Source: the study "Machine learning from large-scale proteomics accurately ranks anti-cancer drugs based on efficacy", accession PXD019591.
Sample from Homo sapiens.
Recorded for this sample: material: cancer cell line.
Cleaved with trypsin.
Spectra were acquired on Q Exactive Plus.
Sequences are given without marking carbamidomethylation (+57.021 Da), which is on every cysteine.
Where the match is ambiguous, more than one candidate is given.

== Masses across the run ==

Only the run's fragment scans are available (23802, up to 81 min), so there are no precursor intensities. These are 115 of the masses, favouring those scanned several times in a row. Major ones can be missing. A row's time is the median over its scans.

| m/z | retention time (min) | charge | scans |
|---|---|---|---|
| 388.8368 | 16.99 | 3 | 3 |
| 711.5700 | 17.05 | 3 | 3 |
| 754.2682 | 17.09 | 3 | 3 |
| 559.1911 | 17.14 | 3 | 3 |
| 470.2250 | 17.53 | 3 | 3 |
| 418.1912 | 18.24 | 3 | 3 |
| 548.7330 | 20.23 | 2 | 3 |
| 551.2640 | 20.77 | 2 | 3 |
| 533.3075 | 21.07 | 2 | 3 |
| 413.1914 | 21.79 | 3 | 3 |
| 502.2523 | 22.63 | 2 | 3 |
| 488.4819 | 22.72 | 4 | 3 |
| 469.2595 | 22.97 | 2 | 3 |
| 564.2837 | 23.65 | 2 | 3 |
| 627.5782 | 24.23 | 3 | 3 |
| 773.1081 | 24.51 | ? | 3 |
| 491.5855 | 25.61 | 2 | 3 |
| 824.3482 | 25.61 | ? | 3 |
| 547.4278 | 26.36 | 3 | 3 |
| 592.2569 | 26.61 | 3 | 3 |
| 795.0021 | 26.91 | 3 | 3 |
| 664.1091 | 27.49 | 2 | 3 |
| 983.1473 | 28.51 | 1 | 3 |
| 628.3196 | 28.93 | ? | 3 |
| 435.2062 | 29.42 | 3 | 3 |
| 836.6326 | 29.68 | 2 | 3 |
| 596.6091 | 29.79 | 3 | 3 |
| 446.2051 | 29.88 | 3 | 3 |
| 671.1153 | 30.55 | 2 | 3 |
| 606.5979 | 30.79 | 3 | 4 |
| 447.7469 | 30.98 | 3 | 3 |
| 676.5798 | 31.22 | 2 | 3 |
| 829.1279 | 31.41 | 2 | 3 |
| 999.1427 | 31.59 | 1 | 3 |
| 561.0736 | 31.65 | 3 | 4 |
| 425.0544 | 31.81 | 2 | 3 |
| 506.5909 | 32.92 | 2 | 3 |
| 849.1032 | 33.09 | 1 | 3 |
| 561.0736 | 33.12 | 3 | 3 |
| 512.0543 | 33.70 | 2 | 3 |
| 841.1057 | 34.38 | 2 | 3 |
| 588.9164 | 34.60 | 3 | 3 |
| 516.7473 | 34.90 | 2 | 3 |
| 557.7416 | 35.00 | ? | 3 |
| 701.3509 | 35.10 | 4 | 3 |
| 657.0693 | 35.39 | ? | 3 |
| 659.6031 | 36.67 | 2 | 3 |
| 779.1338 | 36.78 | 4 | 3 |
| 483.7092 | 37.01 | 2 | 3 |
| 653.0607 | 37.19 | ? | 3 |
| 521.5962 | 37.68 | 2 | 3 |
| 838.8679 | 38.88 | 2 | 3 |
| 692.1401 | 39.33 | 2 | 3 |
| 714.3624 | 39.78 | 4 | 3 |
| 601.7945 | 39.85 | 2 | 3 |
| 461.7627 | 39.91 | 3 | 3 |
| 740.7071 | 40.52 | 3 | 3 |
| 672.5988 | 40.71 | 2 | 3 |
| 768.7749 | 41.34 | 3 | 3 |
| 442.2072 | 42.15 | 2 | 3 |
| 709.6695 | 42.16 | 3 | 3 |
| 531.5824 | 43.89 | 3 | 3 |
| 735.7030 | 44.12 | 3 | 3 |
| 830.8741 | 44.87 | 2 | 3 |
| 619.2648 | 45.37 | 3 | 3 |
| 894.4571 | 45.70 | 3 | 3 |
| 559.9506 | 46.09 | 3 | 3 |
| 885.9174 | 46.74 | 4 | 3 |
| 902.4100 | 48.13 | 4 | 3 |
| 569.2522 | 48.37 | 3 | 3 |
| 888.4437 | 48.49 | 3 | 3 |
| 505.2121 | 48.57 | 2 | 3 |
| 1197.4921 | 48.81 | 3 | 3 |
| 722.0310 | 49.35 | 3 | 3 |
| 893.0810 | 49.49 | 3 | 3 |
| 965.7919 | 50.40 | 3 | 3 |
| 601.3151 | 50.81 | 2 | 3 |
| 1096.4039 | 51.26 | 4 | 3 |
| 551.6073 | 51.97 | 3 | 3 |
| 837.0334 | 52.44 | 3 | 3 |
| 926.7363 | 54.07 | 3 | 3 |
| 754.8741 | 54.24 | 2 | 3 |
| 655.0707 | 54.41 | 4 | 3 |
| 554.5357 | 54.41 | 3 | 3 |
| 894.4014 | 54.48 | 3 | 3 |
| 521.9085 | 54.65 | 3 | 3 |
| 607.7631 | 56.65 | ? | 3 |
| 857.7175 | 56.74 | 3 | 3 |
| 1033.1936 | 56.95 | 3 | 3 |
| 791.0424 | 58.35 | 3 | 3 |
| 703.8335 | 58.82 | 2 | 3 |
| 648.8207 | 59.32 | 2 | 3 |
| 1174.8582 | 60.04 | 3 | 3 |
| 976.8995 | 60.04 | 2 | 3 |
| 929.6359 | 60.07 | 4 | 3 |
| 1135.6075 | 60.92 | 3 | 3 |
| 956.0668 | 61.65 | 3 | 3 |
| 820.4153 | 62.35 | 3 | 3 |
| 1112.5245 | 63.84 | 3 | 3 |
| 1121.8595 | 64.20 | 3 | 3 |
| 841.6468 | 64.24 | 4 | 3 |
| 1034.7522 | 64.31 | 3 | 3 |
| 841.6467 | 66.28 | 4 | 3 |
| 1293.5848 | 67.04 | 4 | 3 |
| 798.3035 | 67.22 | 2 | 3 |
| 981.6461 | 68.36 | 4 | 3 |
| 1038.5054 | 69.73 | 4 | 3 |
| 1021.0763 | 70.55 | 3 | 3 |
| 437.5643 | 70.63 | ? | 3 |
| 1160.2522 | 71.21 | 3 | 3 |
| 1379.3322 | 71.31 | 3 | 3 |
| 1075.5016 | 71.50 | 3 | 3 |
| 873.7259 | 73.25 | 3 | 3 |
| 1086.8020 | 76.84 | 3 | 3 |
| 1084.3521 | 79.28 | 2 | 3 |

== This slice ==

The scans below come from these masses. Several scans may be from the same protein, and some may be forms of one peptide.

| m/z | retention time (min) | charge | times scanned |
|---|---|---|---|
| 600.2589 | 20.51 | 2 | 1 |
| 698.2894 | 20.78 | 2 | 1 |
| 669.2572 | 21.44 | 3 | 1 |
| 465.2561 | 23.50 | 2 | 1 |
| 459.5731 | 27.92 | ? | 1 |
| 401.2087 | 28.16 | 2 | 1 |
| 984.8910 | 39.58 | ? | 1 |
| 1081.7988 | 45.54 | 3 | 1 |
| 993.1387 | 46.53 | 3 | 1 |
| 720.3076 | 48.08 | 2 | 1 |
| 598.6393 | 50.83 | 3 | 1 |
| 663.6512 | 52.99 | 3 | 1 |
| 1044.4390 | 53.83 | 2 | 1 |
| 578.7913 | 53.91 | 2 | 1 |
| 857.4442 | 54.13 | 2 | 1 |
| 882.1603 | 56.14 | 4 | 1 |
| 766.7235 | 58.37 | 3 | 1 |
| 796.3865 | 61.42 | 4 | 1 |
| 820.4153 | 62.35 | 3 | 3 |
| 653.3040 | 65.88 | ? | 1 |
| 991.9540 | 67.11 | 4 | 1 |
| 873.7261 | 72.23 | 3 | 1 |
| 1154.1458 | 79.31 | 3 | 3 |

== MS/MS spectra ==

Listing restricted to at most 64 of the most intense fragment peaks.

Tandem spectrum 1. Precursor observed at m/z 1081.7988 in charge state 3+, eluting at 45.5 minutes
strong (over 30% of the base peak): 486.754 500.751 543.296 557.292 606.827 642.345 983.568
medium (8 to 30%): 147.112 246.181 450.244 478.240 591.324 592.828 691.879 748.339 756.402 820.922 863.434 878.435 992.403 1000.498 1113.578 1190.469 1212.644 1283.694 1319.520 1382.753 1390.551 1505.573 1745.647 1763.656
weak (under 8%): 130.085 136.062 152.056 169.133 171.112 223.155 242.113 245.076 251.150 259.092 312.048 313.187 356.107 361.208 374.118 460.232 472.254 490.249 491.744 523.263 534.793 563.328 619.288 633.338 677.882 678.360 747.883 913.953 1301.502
Ions assigned:
147.11  y(1)
246.18  y(2)
361.21  y(3)
490.25  y(4)
619.29  y(5)
748.34  y(6)
992.40  y(8)
242.11  b(3)
478.24  b(5)
591.32  b(6)
678.36  b(7)
863.43  b(9)
1000.50  b(10)
500.75  b(10)^2
1113.58  b(11)
557.29  b(11)^2
1212.64  b(12)
606.83  b(12)^2
1283.69  b(13)
642.35  b(13)^2
1382.75  b(14)
691.88  b(14)^2
756.40  b(15)^2
820.92  b(16)^2
878.44  b(17)^2
913.95  b(18)^2
130.09  y(1)-NH3
1190.47  y(10)-H3PO4
1319.52  y(11)-H3PO4
1390.55  y(12)-H3PO4
1505.57  y(13)-H3PO4
1763.66  y(15)-H3PO4
460.23  b(5)-H2O
491.74  b(10)-H2O^2
633.34  b(13)-H2O^2
747.88  b(15)-NH3^2
450.24  a(5)
563.33  a(6)
171.11  int VA
223.16  int HI-CO
245.08  int ED
251.15  int HI
259.09  int EE
356.11  int EED-H2O
374.12  int EED
Peptide: SGPVHISGQHLVAVEEDAES[+79.9663]EDEEEEDVK (0.99)

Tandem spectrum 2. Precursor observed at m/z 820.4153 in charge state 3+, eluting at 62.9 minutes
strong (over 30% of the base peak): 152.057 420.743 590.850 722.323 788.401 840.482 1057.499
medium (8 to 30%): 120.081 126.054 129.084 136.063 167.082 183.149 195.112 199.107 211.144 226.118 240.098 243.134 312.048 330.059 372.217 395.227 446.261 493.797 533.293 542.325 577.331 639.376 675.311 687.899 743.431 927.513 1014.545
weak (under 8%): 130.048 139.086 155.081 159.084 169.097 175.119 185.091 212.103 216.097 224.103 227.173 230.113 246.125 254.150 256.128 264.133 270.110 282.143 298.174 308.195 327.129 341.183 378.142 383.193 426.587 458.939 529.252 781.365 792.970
Ions assigned:
446.26  y(4)
533.29  y(5)
743.43  y(7)
372.22  y(7)^2
840.48  y(8)
420.74  y(8)^2
927.51  y(9)
1014.55  y(10)
199.11  b(2)
675.31  b(6)
788.40  b(7)
577.33  b(6)-H3PO4
1057.50  b(10)-H2O
167.08  int SP-H2O
183.15  int PL-CO
185.09  int SP
195.11  int PP
211.14  int PL
216.10  int QS
243.13  int LE
264.13  int SPP-H2O
282.14  int SPP
298.17  int PLS
308.20  int PPL
378.14  int S[+79.9663]PL
395.23  int SPPL
Peptide: TPS[+79.9663]PLVLEGTIEQSSPPLSPTTK (0.80) / T[+79.9663]PSPLVLEGTIEQSSPPLSPTTK (0.05)
Same sequence; the site is what is uncertain.

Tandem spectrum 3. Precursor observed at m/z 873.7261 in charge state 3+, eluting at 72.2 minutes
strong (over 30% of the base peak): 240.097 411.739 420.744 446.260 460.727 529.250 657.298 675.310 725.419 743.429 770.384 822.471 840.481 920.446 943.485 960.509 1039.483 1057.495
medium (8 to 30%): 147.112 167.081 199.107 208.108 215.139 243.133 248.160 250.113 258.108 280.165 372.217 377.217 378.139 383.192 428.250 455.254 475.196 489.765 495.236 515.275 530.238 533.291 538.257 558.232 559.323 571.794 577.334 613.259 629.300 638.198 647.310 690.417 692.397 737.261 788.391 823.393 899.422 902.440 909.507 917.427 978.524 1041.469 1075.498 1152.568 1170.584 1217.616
Ions assigned:
147.11  y(1)
248.16  y(2)
446.26  y(4)
613.26  y(5)
823.39  y(7)
920.45  y(8)
460.73  y(8)^2
199.11  b(2)
675.31  b(6)
788.39  b(7)
917.43  b(8)
1075.50  b(10)
428.25  y(4)-H2O
725.42  y(7)-H3PO4
822.47  y(8)-H3PO4
902.44  y(8)-H2O
411.74  y(8)-H3PO4^2
909.51  y(9)-H3PO4
455.25  y(9)-H3PO4^2
495.24  y(9)-H2O^2
558.23  b(5)-H2O
577.33  b(6)-H3PO4
657.30  b(6)-H2O
690.42  b(7)-H3PO4
770.38  b(7)-H2O
899.42  b(8)-H2O
1057.50  b(10)-H2O
1170.58  b(11)-H2O
647.31  a(6)
215.14  int TI
240.10  int EQ-H2O
243.13  int LE
258.11  int EQ
378.14  int S[+79.9663]PL
475.20  int PS[+79.9663]PL
Peptide: TPS[+79.9663]PLVLEGTIEQS[+79.9663]SPPLS[+79.9663]PTTK (0.70) / TPS[+79.9663]PLVLEGTIEQSS[+79.9663]PPLS[+79.9663]PTTK (0.20) / TPS[+79.9663]PLVLEGT[+79.9663]IEQSSPPLS[+79.9663]PTTK (0.05)
Same sequence; the site is what is uncertain.

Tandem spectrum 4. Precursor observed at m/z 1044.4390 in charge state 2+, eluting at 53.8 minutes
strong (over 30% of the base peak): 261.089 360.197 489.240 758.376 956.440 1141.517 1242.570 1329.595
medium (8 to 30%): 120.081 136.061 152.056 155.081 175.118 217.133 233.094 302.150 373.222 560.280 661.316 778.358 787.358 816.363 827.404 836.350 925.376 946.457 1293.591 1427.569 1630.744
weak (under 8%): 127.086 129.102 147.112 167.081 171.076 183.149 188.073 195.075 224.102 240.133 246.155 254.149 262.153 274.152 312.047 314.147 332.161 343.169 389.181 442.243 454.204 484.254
Ions assigned:
175.12  y(1)
246.16  y(2)
360.20  y(3)
489.24  y(4)
560.28  y(5)
758.38  y(7)
925.38  y(8)
836.35  y(15)^2
261.09  b(2)
343.17  y(3)-NH3
827.40  y(8)-H3PO4
956.44  y(9)-H3PO4
1141.52  y(11)-H3PO4
1242.57  y(12)-H3PO4
787.36  y(15)-H3PO4^2
1630.74  y(16)-H3PO4
233.09  a(2)
332.16  a(3)
127.09  int GP-CO
155.08  int GP
254.15  int VGP
302.15  int GPF
389.18  int GPFS
120.08  immonium F
Peptide: MEVGPFSTGQES[+79.9663]PTAENAR (0.99)

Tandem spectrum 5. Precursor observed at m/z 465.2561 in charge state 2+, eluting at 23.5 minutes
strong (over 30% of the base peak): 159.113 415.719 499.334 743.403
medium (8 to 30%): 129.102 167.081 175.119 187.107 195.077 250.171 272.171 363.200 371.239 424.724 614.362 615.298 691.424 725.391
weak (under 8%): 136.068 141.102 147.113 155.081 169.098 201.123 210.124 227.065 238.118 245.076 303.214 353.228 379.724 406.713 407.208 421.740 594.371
Ions assigned:
147.11  y(1)
303.21  y(2)
499.33  y(4)
250.17  y(4)^2
614.36  y(5)
743.40  y(6)
421.74  y(7)^2
187.11  b(2)
129.10  y(1)-H2O
725.39  y(6)-H2O
363.20  y(6)-H2O^2
169.10  b(2)-H2O
159.11  a(2)
227.07  int ED-H2O
245.08  int ED
353.23  int PVR
Peptide: SVEDPVRK (0.99)

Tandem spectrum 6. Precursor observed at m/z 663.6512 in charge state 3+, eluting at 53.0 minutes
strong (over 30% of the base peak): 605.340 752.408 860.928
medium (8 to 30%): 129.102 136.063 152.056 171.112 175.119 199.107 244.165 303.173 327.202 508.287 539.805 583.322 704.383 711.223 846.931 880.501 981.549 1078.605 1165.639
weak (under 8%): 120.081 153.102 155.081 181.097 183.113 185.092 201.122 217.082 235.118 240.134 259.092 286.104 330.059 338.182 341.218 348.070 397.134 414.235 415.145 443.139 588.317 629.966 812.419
Ions assigned:
175.12  y(1)
338.18  y(2)
508.29  y(4)
605.34  y(5)
303.17  y(5)^2
752.41  y(6)
880.50  y(7)
981.55  y(8)
1078.61  y(9)
539.81  y(9)^2
1165.64  y(10)
583.32  y(10)^2
704.38  y(12)^2
812.42  y(14)^2
629.97  y(16)^3
199.11  b(2)
711.22  b(6)
588.32  y(5)-NH3
846.93  y(15)-H3PO4^2
181.10  b(2)-H2O
171.11  a(2)
155.08  int PG
183.11  int IS-H2O
185.09  int SP
201.12  int IS
217.08  int SE
259.09  int EE
327.20  int PTK
414.24  int SPTK
120.08  immonium F
Peptide: TPS[+79.9663]SEEISPTKFPGLYR (0.85) / TPSS[+79.9663]EEISPTKFPGLYR (0.10) / T[+79.9663]PSSEEISPTKFPGLYR (0.05)
Same sequence; the site is what is uncertain.

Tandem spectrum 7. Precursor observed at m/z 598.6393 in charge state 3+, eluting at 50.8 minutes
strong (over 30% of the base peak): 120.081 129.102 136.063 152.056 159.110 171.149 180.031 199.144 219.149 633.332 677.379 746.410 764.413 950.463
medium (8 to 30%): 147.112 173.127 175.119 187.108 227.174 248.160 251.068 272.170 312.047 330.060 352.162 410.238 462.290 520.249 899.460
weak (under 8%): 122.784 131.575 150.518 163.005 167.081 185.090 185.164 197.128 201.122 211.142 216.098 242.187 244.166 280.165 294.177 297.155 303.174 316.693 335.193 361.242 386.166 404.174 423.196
Ions assigned:
147.11  y(1)
248.16  y(2)
361.24  y(3)
462.29  y(4)
677.38  y(6)
764.41  y(7)
129.10  y(1)-H2O
423.20  b(4)-H3PO4
520.25  b(5)-H3PO4
633.33  b(6)-H3PO4
746.41  b(7)-H3PO4
404.17  int SSQT
Peptide: [-17.0265]-QKNS[+79.9663]PLLSVSSQTITK (0.95)

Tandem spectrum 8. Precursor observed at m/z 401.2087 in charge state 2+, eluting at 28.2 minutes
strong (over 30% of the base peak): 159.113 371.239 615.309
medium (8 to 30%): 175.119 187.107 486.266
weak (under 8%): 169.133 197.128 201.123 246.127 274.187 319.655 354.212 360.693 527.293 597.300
Against scan 5, this peptide measures about 128.09 Da lighter. The peaks in common include scan 5's b(2). Moved by the same mass: scan 5's y(2) to 175.12 (y(1) here), y(4) to 371.24 (y(3) here), y(5) to 486.27 (y(4) here), y(6) to 615.31 (y(5) here).
Ions assigned:
175.12  y(1)
274.19  y(2)
371.24  y(3)
486.27  y(4)
615.31  y(5)
187.11  b(2)
354.21  y(3)-NH3
597.30  y(5)-H2O
159.11  a(2)
169.13  int PV-CO
197.13  int PV
Peptide: SVEDPVR (0.99)

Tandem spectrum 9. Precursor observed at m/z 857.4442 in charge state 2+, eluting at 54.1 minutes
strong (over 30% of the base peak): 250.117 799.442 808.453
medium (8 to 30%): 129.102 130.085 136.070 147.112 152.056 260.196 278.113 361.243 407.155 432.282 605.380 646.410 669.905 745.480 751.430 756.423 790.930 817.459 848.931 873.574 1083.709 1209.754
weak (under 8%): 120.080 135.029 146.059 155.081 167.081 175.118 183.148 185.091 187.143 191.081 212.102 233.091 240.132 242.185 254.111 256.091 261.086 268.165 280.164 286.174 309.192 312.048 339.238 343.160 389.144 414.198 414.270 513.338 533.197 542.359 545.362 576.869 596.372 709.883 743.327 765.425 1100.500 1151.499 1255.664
Ions assigned:
147.11  y(1)
260.20  y(2)
361.24  y(3)
432.28  y(4)
545.36  y(5)
646.41  y(6)
745.48  y(7)
873.57  y(8)
1083.71  y(10)
542.36  y(10)^2
278.11  b(2)
407.16  b(3)
129.10  y(1)-H2O
130.09  y(1)-NH3
242.19  y(2)-H2O
414.27  y(4)-H2O
576.87  y(11)-H3PO4^2
1209.75  y(12)-H3PO4
605.38  y(12)-H3PO4^2
669.91  y(13)-H3PO4^2
709.88  y(13)-H2O^2
751.43  y(14)-H3PO4^2
261.09  b(2)-NH3
389.14  b(3)-H2O
533.20  b(5)-H3PO4
743.33  b(7)-H3PO4
1255.66  b(12)-H3PO4
250.12  a(2)
808.45  parent-H3PO4^2
848.93  parent-NH3^2
268.17  int TLA-H2O
286.17  int TLA
339.24  int PIK
Peptide: NYEGS[+79.9663]PIKVTLATLK (0.99)

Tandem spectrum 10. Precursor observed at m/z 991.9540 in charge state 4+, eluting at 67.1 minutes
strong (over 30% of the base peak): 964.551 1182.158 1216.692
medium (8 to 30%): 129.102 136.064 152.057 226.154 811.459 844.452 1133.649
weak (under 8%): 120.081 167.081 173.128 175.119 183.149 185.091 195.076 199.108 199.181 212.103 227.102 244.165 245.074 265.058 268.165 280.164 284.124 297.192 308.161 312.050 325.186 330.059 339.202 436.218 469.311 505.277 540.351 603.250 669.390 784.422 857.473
Ions assigned:
244.17  y(2)
469.31  y(4)
540.35  y(5)
669.39  y(6)
784.42  y(7)
964.55  y(18)^2
1133.65  y(21)^2
129.10  y(1)-H2O
226.15  y(2)-H2O
1216.69  y(23)-H3PO4^2
199.18  a(2)
199.11  int PT
212.10  int PN
245.07  int ED
265.06  int PS[+79.9663]
297.19  int APK
339.20  int PLQ
603.25  int PS[+79.9663]PLQ
Peptide: LLEDS[+79.9663]DS[+79.9663]EDEAAPS[+79.9663]PLQPALRPNPTAILDEAPKPK (0.50)

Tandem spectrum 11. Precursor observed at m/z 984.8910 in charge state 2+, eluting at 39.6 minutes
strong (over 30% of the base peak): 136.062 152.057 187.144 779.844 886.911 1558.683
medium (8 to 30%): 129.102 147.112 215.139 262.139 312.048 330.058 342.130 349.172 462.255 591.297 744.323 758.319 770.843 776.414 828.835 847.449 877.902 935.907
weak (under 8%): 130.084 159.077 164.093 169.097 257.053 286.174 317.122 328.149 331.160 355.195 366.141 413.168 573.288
Ions assigned:
147.11  y(1)
262.14  y(2)
349.17  y(3)
462.26  y(4)
591.30  y(5)
776.41  y(7)
847.45  y(8)
215.14  b(2)
286.17  b(3)
129.10  y(1)-H2O
130.08  y(1)-NH3
331.16  y(3)-H2O
573.29  y(5)-H2O
828.84  y(15)-H3PO4^2
355.20  b(4)-H3PO4
187.14  a(2)
935.91  parent-H3PO4^2
Peptide: TIAS[+79.9663]DS[+79.9663]EEEAGKELSDK (0.99)

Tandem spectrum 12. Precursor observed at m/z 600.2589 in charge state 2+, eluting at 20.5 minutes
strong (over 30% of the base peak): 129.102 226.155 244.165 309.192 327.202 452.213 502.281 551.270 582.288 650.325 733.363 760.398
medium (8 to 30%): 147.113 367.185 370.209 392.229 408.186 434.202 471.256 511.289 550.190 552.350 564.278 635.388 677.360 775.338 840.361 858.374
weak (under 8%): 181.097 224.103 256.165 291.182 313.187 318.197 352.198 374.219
Ions assigned:
147.11  y(1)
244.17  y(2)
650.33  y(5)
550.19  b(4)
775.34  b(6)
129.10  y(1)-H2O
226.16  y(2)-H2O
327.20  y(3)-H3PO4
552.35  y(5)-H3PO4
733.36  y(6)-H3PO4
367.19  y(6)-H3PO4^2
452.21  b(4)-H3PO4
677.36  b(6)-H3PO4
858.37  b(7)-H3PO4
551.27  parent-H3PO4^2
Peptide: [-17.0265]-QEKT[+79.9663]PKT[+79.9663]PK (0.99)

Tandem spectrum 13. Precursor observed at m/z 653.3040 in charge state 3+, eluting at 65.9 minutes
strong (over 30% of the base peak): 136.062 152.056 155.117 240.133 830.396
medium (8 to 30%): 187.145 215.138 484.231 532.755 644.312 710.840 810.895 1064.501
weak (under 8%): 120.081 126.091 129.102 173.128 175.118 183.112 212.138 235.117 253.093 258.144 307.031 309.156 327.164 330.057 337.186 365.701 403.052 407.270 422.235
Ions assigned:
175.12  y(1)
644.31  y(5)
830.40  y(6)
484.23  y(7)^2
1064.50  y(8)
532.76  y(8)^2
710.84  y(11)^2
810.90  y(13)^2
183.11  b(2)-H3PO4
240.13  b(3)-H3PO4
327.16  b(4)-H3PO4
253.09  a(2)
235.12  int PH
258.14  int IGS
Peptide: S[+79.9663]IGSLLENPHWGPWER (0.98)

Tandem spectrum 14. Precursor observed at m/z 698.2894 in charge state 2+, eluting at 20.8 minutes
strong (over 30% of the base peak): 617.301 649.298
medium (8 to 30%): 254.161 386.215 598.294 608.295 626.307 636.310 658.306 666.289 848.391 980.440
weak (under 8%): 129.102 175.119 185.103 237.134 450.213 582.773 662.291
Ions assigned:
175.12  y(1)
450.21  y(3)
662.29  y(5)
254.16  b(2)
386.22  y(3)-CH4SO
598.29  y(5)-CH4SO
237.13  b(2)-NH3
636.31  b(6)-H3PO4
848.39  b(8)-H3PO4
649.30  parent-H3PO4^2
666.29  parent-CH4SO^2
Peptide: PRPSES[+79.9663]PDQM[+15.9949]R (0.70) / PRPS[+79.9663]ESPDQM[+15.9949]R (0.15)
Same sequence; the site is what is uncertain.

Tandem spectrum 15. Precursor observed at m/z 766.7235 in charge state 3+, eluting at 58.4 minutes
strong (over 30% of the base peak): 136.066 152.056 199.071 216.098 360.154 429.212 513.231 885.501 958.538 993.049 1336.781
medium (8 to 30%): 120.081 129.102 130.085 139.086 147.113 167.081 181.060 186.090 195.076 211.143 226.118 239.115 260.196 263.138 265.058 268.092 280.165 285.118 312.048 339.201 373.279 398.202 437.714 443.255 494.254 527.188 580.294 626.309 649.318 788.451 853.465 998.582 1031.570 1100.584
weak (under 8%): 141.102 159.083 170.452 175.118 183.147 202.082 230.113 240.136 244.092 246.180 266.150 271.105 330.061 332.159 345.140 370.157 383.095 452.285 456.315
Ions assigned:
147.11  y(1)
260.20  y(2)
373.28  y(3)
788.45  y(7)
885.50  y(8)
443.26  y(8)^2
998.58  y(9)
1336.78  y(12)
853.47  y(15)^2
958.54  y(17)^2
216.10  b(2)
383.10  b(3)
129.10  y(1)-H2O
130.09  y(1)-NH3
993.05  y(18)-H3PO4^2
199.07  b(2)-NH3
285.12  b(3)-H3PO4
183.15  int PL-CO
211.14  int PL
226.12  int PQ
230.11  int TQ
239.12  int TH
244.09  int QD
265.06  int S[+79.9663]P
339.20  int PQI
345.14  int TQD
370.16  int MTH
398.20  int PATQ
452.29  int PQIL
513.23  int PATQD
580.29  int PLMTH
626.31  int PATQDI
Peptide: SQS[+79.9663]PLMTHPQILPATQDILK (0.99)

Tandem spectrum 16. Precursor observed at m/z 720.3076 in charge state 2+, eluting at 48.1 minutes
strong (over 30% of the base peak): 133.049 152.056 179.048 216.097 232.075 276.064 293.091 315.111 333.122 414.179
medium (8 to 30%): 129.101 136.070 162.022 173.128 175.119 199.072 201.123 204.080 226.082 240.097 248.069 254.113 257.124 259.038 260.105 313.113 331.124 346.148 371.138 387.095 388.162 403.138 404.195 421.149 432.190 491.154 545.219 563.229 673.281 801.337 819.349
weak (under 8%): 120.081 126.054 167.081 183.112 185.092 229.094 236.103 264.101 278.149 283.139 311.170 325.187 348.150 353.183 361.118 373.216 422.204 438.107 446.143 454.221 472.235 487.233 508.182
Ions assigned:
179.05  y(1)
293.09  y(2)
421.15  y(3)
508.18  y(4)
232.08  b(2)
333.12  b(3)
432.19  b(4)
563.23  b(5)
819.35  b(7)
276.06  y(2)-NH3
403.14  y(3)-H2O
491.15  y(4)-NH3
315.11  b(3)-H2O
414.18  b(4)-H2O
545.22  b(5)-H2O
673.28  b(6)-H2O
801.34  b(7)-H2O
204.08  a(2)
404.20  a(4)
173.13  int TV-CO
183.11  int TV-H2O
201.12  int TV
216.10  int SQ
257.12  int QQ
260.11  int MQ
388.16  int MQQ
487.23  int VMQQ
Peptide: CATVMQQLSQNC (0.99)

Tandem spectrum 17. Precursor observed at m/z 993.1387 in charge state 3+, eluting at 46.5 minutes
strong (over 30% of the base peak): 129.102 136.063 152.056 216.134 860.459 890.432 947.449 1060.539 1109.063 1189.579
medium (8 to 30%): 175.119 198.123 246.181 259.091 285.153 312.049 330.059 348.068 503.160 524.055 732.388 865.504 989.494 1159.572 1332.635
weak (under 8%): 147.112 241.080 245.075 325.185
Ions assigned:
175.12  y(1)
732.39  y(8)
860.46  y(10)
989.49  y(11)
1060.54  y(12)
1189.58  y(13)
890.43  y(18)^2
947.45  y(19)^2
1109.06  y(22)^2
1159.57  y(23)^2
216.13  b(2)
1332.64  y(26)-H3PO4^2
198.12  b(2)-H2O
285.15  b(3)-H3PO4
325.19  int LNP
Peptide: SKS[+79.9663]YNTPLLNPVQEHEAEGAAAGGTSIR (0.45) / SKSYNT[+79.9663]PLLNPVQEHEAEGAAAGGTSIR (0.30) / S[+79.9663]KSYNTPLLNPVQEHEAEGAAAGGTSIR (0.05)
Same sequence; the site is what is uncertain.

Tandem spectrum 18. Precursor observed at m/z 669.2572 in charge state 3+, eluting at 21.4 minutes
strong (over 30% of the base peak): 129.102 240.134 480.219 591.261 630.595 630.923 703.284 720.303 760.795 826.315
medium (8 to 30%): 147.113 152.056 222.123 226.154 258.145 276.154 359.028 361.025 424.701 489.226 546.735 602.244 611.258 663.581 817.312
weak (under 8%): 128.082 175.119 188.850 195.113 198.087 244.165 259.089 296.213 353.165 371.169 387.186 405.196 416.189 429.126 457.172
Ions assigned:
147.11  y(1)
276.15  y(2)
405.20  y(3)
591.26  y(5)
720.30  y(6)
424.70  y(7)^2
489.23  y(8)^2
546.74  y(9)^2
611.26  y(10)^2
129.10  y(1)-H2O
258.15  y(2)-H2O
387.19  y(3)-H2O
416.19  y(7)-NH3^2
480.22  y(8)-H2O^2
760.80  y(13)-H3PO4^2
826.32  y(14)-H3PO4^2
240.13  b(2)-NH3
371.17  b(3)-NH3
663.58  parent-NH3^3
259.09  int EE
Peptide: QKMDS[+79.9663]DEDEKEGEEEK (0.99)

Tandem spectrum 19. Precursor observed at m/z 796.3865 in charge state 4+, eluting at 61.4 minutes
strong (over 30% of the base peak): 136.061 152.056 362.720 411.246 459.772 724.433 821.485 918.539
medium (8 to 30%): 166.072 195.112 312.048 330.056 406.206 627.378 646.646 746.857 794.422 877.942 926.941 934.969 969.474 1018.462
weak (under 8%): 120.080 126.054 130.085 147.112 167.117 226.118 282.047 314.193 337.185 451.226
Ions assigned:
147.11  y(1)
627.38  y(7)
314.19  y(7)^2
724.43  y(8)
362.72  y(8)^2
821.49  y(9)
411.25  y(9)^2
918.54  y(10)
459.77  y(10)^2
282.05  b(2)
130.09  y(1)-NH3
451.23  b(5)-H3PO4
167.12  int PP-CO
195.11  int PP
337.19  int PPAA
Peptide: NS[+79.9663]PGLGSLVS[+79.9663]PHGPHMPPAASIPPPPGLGGVK (0.30) / NS[+79.9663]PGLGSLVSPHGPHMPPAAS[+79.9663]IPPPPGLGGVK (0.10) / NS[+79.9663]PGLGS[+79.9663]LVSPHGPHMPPAASIPPPPGLGGVK (0.05)
Same sequence; the site is what is uncertain.

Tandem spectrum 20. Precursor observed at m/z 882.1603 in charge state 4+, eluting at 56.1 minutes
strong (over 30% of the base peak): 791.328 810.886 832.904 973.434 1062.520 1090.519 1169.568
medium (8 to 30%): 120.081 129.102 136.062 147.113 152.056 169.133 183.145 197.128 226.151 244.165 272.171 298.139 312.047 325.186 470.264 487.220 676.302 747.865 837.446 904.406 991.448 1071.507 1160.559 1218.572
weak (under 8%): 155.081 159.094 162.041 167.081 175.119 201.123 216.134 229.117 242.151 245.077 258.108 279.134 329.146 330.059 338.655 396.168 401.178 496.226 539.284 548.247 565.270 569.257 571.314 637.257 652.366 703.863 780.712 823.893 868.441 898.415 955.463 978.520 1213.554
Ions assigned:
147.11  y(1)
244.17  y(2)
470.26  y(4)
637.26  y(5)
401.18  b(3)
548.25  b(4)
676.30  b(5)
338.66  b(5)^2
791.33  b(6)
396.17  b(6)^2
904.41  b(7)
991.45  b(8)
496.23  b(8)^2
1090.52  b(9)
129.10  y(1)-H2O
539.28  y(5)-H3PO4
652.37  y(6)-H3PO4
868.44  y(8)-H3PO4
955.46  y(9)-H3PO4
1213.55  y(11)-H3PO4
1071.51  y(19)-H3PO4^2
973.43  b(8)-H2O
487.22  b(8)-H2O^2
1169.57  b(10)-H2O
1062.52  a(9)
169.13  int VP-CO
197.13  int VP
201.12  int IS
216.13  int SK
229.12  int DI
245.08  int ED
258.11  int QE
325.19  int PVQ
569.26  int PVQED
120.08  immonium F
Peptide: REDFQDISVPVQEDELSKVEESSEIS[+79.9663]PEPK (0.99)

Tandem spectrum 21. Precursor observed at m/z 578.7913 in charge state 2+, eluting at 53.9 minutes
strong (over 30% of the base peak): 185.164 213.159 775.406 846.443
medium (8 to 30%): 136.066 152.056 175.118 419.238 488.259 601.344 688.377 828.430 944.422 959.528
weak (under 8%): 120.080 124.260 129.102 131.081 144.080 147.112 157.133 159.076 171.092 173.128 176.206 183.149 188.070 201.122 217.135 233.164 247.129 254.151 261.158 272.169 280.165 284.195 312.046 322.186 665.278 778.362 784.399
Ions assigned:
175.12  y(1)
322.19  y(2)
419.24  y(3)
944.42  y(8)
213.16  b(2)
284.20  b(3)
488.26  y(4)-H3PO4
601.34  y(5)-H3PO4
688.38  y(6)-H3PO4
775.41  y(7)-H3PO4
846.44  y(8)-H3PO4
959.53  y(9)-H3PO4
185.16  a(2)
131.08  int AS-CO
159.08  int AS
173.13  int SL-CO
201.12  int SL
120.08  immonium F
Peptide: VLASSLS[+79.9663]PFR (0.98)

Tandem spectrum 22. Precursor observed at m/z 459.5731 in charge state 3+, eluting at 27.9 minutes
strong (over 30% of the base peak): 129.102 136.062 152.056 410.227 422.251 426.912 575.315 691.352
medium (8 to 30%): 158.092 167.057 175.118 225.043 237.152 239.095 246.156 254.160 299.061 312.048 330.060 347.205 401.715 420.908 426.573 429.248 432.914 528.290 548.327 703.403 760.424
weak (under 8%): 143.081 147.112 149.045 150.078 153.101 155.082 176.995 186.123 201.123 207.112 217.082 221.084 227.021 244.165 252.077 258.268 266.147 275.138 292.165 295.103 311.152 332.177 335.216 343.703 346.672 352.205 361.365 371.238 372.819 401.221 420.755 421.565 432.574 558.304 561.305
Ions assigned:
175.12  y(1)
246.16  y(2)
347.21  y(3)
575.32  y(5)
703.40  y(6)
352.21  y(6)^2
760.42  y(7)
429.25  y(8)^2
254.16  b(2)
158.09  y(1)-NH3
335.22  b(3)-H2O
422.25  b(4)-H3PO4
410.23  b(8)-H3PO4^2
426.91  parent-H3PO4^3
155.08  int PG
186.12  int GK
Peptide: RPVS[+79.9663]PGKDITAR (0.99)

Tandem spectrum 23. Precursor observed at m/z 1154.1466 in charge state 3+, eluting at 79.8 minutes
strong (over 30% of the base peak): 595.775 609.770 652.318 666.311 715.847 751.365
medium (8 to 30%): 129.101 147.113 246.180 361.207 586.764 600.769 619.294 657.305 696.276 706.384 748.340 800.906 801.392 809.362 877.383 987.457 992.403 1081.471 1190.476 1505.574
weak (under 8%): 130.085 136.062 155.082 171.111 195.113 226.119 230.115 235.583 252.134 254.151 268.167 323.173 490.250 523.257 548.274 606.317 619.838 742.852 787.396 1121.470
Relative to scan 1, the neutral mass is about 217.04 Da heavier. Shared peaks include that scan's y(1), y(2), y(3), y(4), y(5), y(6) and y(8).
Ions assigned:
147.11  y(1)
246.18  y(2)
361.21  y(3)
490.25  y(4)
619.29  y(5)
748.34  y(6)
877.38  y(7)
992.40  y(8)
129.10  y(1)-H2O
130.09  y(1)-NH3
1190.48  y(10)-H3PO4
1505.57  y(13)-H3PO4
600.77  b(12)-NH3^2
657.31  b(13)-NH3^2
Peptide: CGSGPVHISGQHLVAVEEDAES[+79.9663]EDEEEEDVK (0.85)

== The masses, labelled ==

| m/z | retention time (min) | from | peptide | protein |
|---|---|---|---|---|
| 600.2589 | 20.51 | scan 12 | [-17.0265]-QEKT[+79.9663]PKT[+79.9663]PK | NPM1 |
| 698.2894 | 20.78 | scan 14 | PRPSES[+79.9663]PDQM[+15.9949]R (site uncertain) | PER3 |
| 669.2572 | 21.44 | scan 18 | QKMDS[+79.9663]DEDEKEGEEEK | IWS1 |
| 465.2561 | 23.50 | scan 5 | SVEDPVRK | EIF3J |
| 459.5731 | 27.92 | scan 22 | RPVS[+79.9663]PGKDITAR | HIVEP2 |
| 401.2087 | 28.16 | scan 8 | SVEDPVR | EIF3J (or a close relative) |
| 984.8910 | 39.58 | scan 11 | TIAS[+79.9663]DS[+79.9663]EEEAGKELSDK | IWS1 |
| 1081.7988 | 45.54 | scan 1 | SGPVHISGQHLVAVEEDAES[+79.9663]EDEEEEDVK | NPM1 |
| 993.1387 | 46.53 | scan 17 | SKS[+79.9663]YNTPLLNPVQEHEAEGAAAGGTSIR (site uncertain) | PRR5 |
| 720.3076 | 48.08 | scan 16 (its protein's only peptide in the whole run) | CATVMQQLSQNC | RFC4 (rests on one peptide) |
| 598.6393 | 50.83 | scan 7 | [-17.0265]-QKNS[+79.9663]PLLSVSSQTITK | RNF214 |
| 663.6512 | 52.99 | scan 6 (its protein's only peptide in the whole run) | TPS[+79.9663]SEEISPTKFPGLYR (site uncertain) | RALBP1 (rests on one peptide) |
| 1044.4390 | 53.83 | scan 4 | MEVGPFSTGQES[+79.9663]PTAENAR | LAS1L |
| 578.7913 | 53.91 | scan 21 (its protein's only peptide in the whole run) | VLASSLS[+79.9663]PFR | CCSER1 (rests on one peptide) |
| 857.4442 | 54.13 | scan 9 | NYEGS[+79.9663]PIKVTLATLK | NPM1 |
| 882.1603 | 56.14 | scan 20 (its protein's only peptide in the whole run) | REDFQDISVPVQEDELSKVEESSEIS[+79.9663]PEPK | USP1 (rests on one peptide) |
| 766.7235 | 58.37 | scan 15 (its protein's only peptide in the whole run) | SQS[+79.9663]PLMTHPQILPATQDILK | MECOM (rests on one peptide) |
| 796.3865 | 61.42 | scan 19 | NS[+79.9663]PGLGSLVS[+79.9663]PHGPHMPPAASIPPPPGLGGVK (only a guess) | RNF214, if the peptide is right |
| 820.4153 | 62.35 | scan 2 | TPS[+79.9663]PLVLEGTIEQSSPPLSPTTK (site uncertain) | LSP1 |
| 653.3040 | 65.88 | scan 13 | S[+79.9663]IGSLLENPHWGPWER | TCF20 |
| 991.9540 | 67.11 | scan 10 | LLEDS[+79.9663]DS[+79.9663]EDEAAPS[+79.9663]PLQPALRPNPTAILDEAPKPK (only a guess) | YJU2, if the peptide is right |
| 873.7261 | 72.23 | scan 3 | TPS[+79.9663]PLVLEGTIEQS[+79.9663]SPPLS[+79.9663]PTTK (site uncertain) | LSP1 |
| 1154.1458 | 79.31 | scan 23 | CGSGPVHISGQHLVAVEEDAES[+79.9663]EDEEEEDVK | NPM1 |

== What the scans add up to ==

- Scans 1, 9, 12 and 23: 4 peptides of Nucleophosmin (NPM1, P06748). These scans cover residues 66-80, 104-134 and 231-239 of its 294 residues.
- Scans 5 and 8: 2 peptides of Eukaryotic translation initiation factor 3 subunit J (EIF3J, O75822). These scans cover residues 20-27 of its 258 residues. 1 of the peptides could also come from a close relative.
- Scans 11 and 18: 2 peptides of Protein IWS1 homolog (IWS1, Q96ST2). These scans cover residues 373-388 and 435-451 of its 819 residues.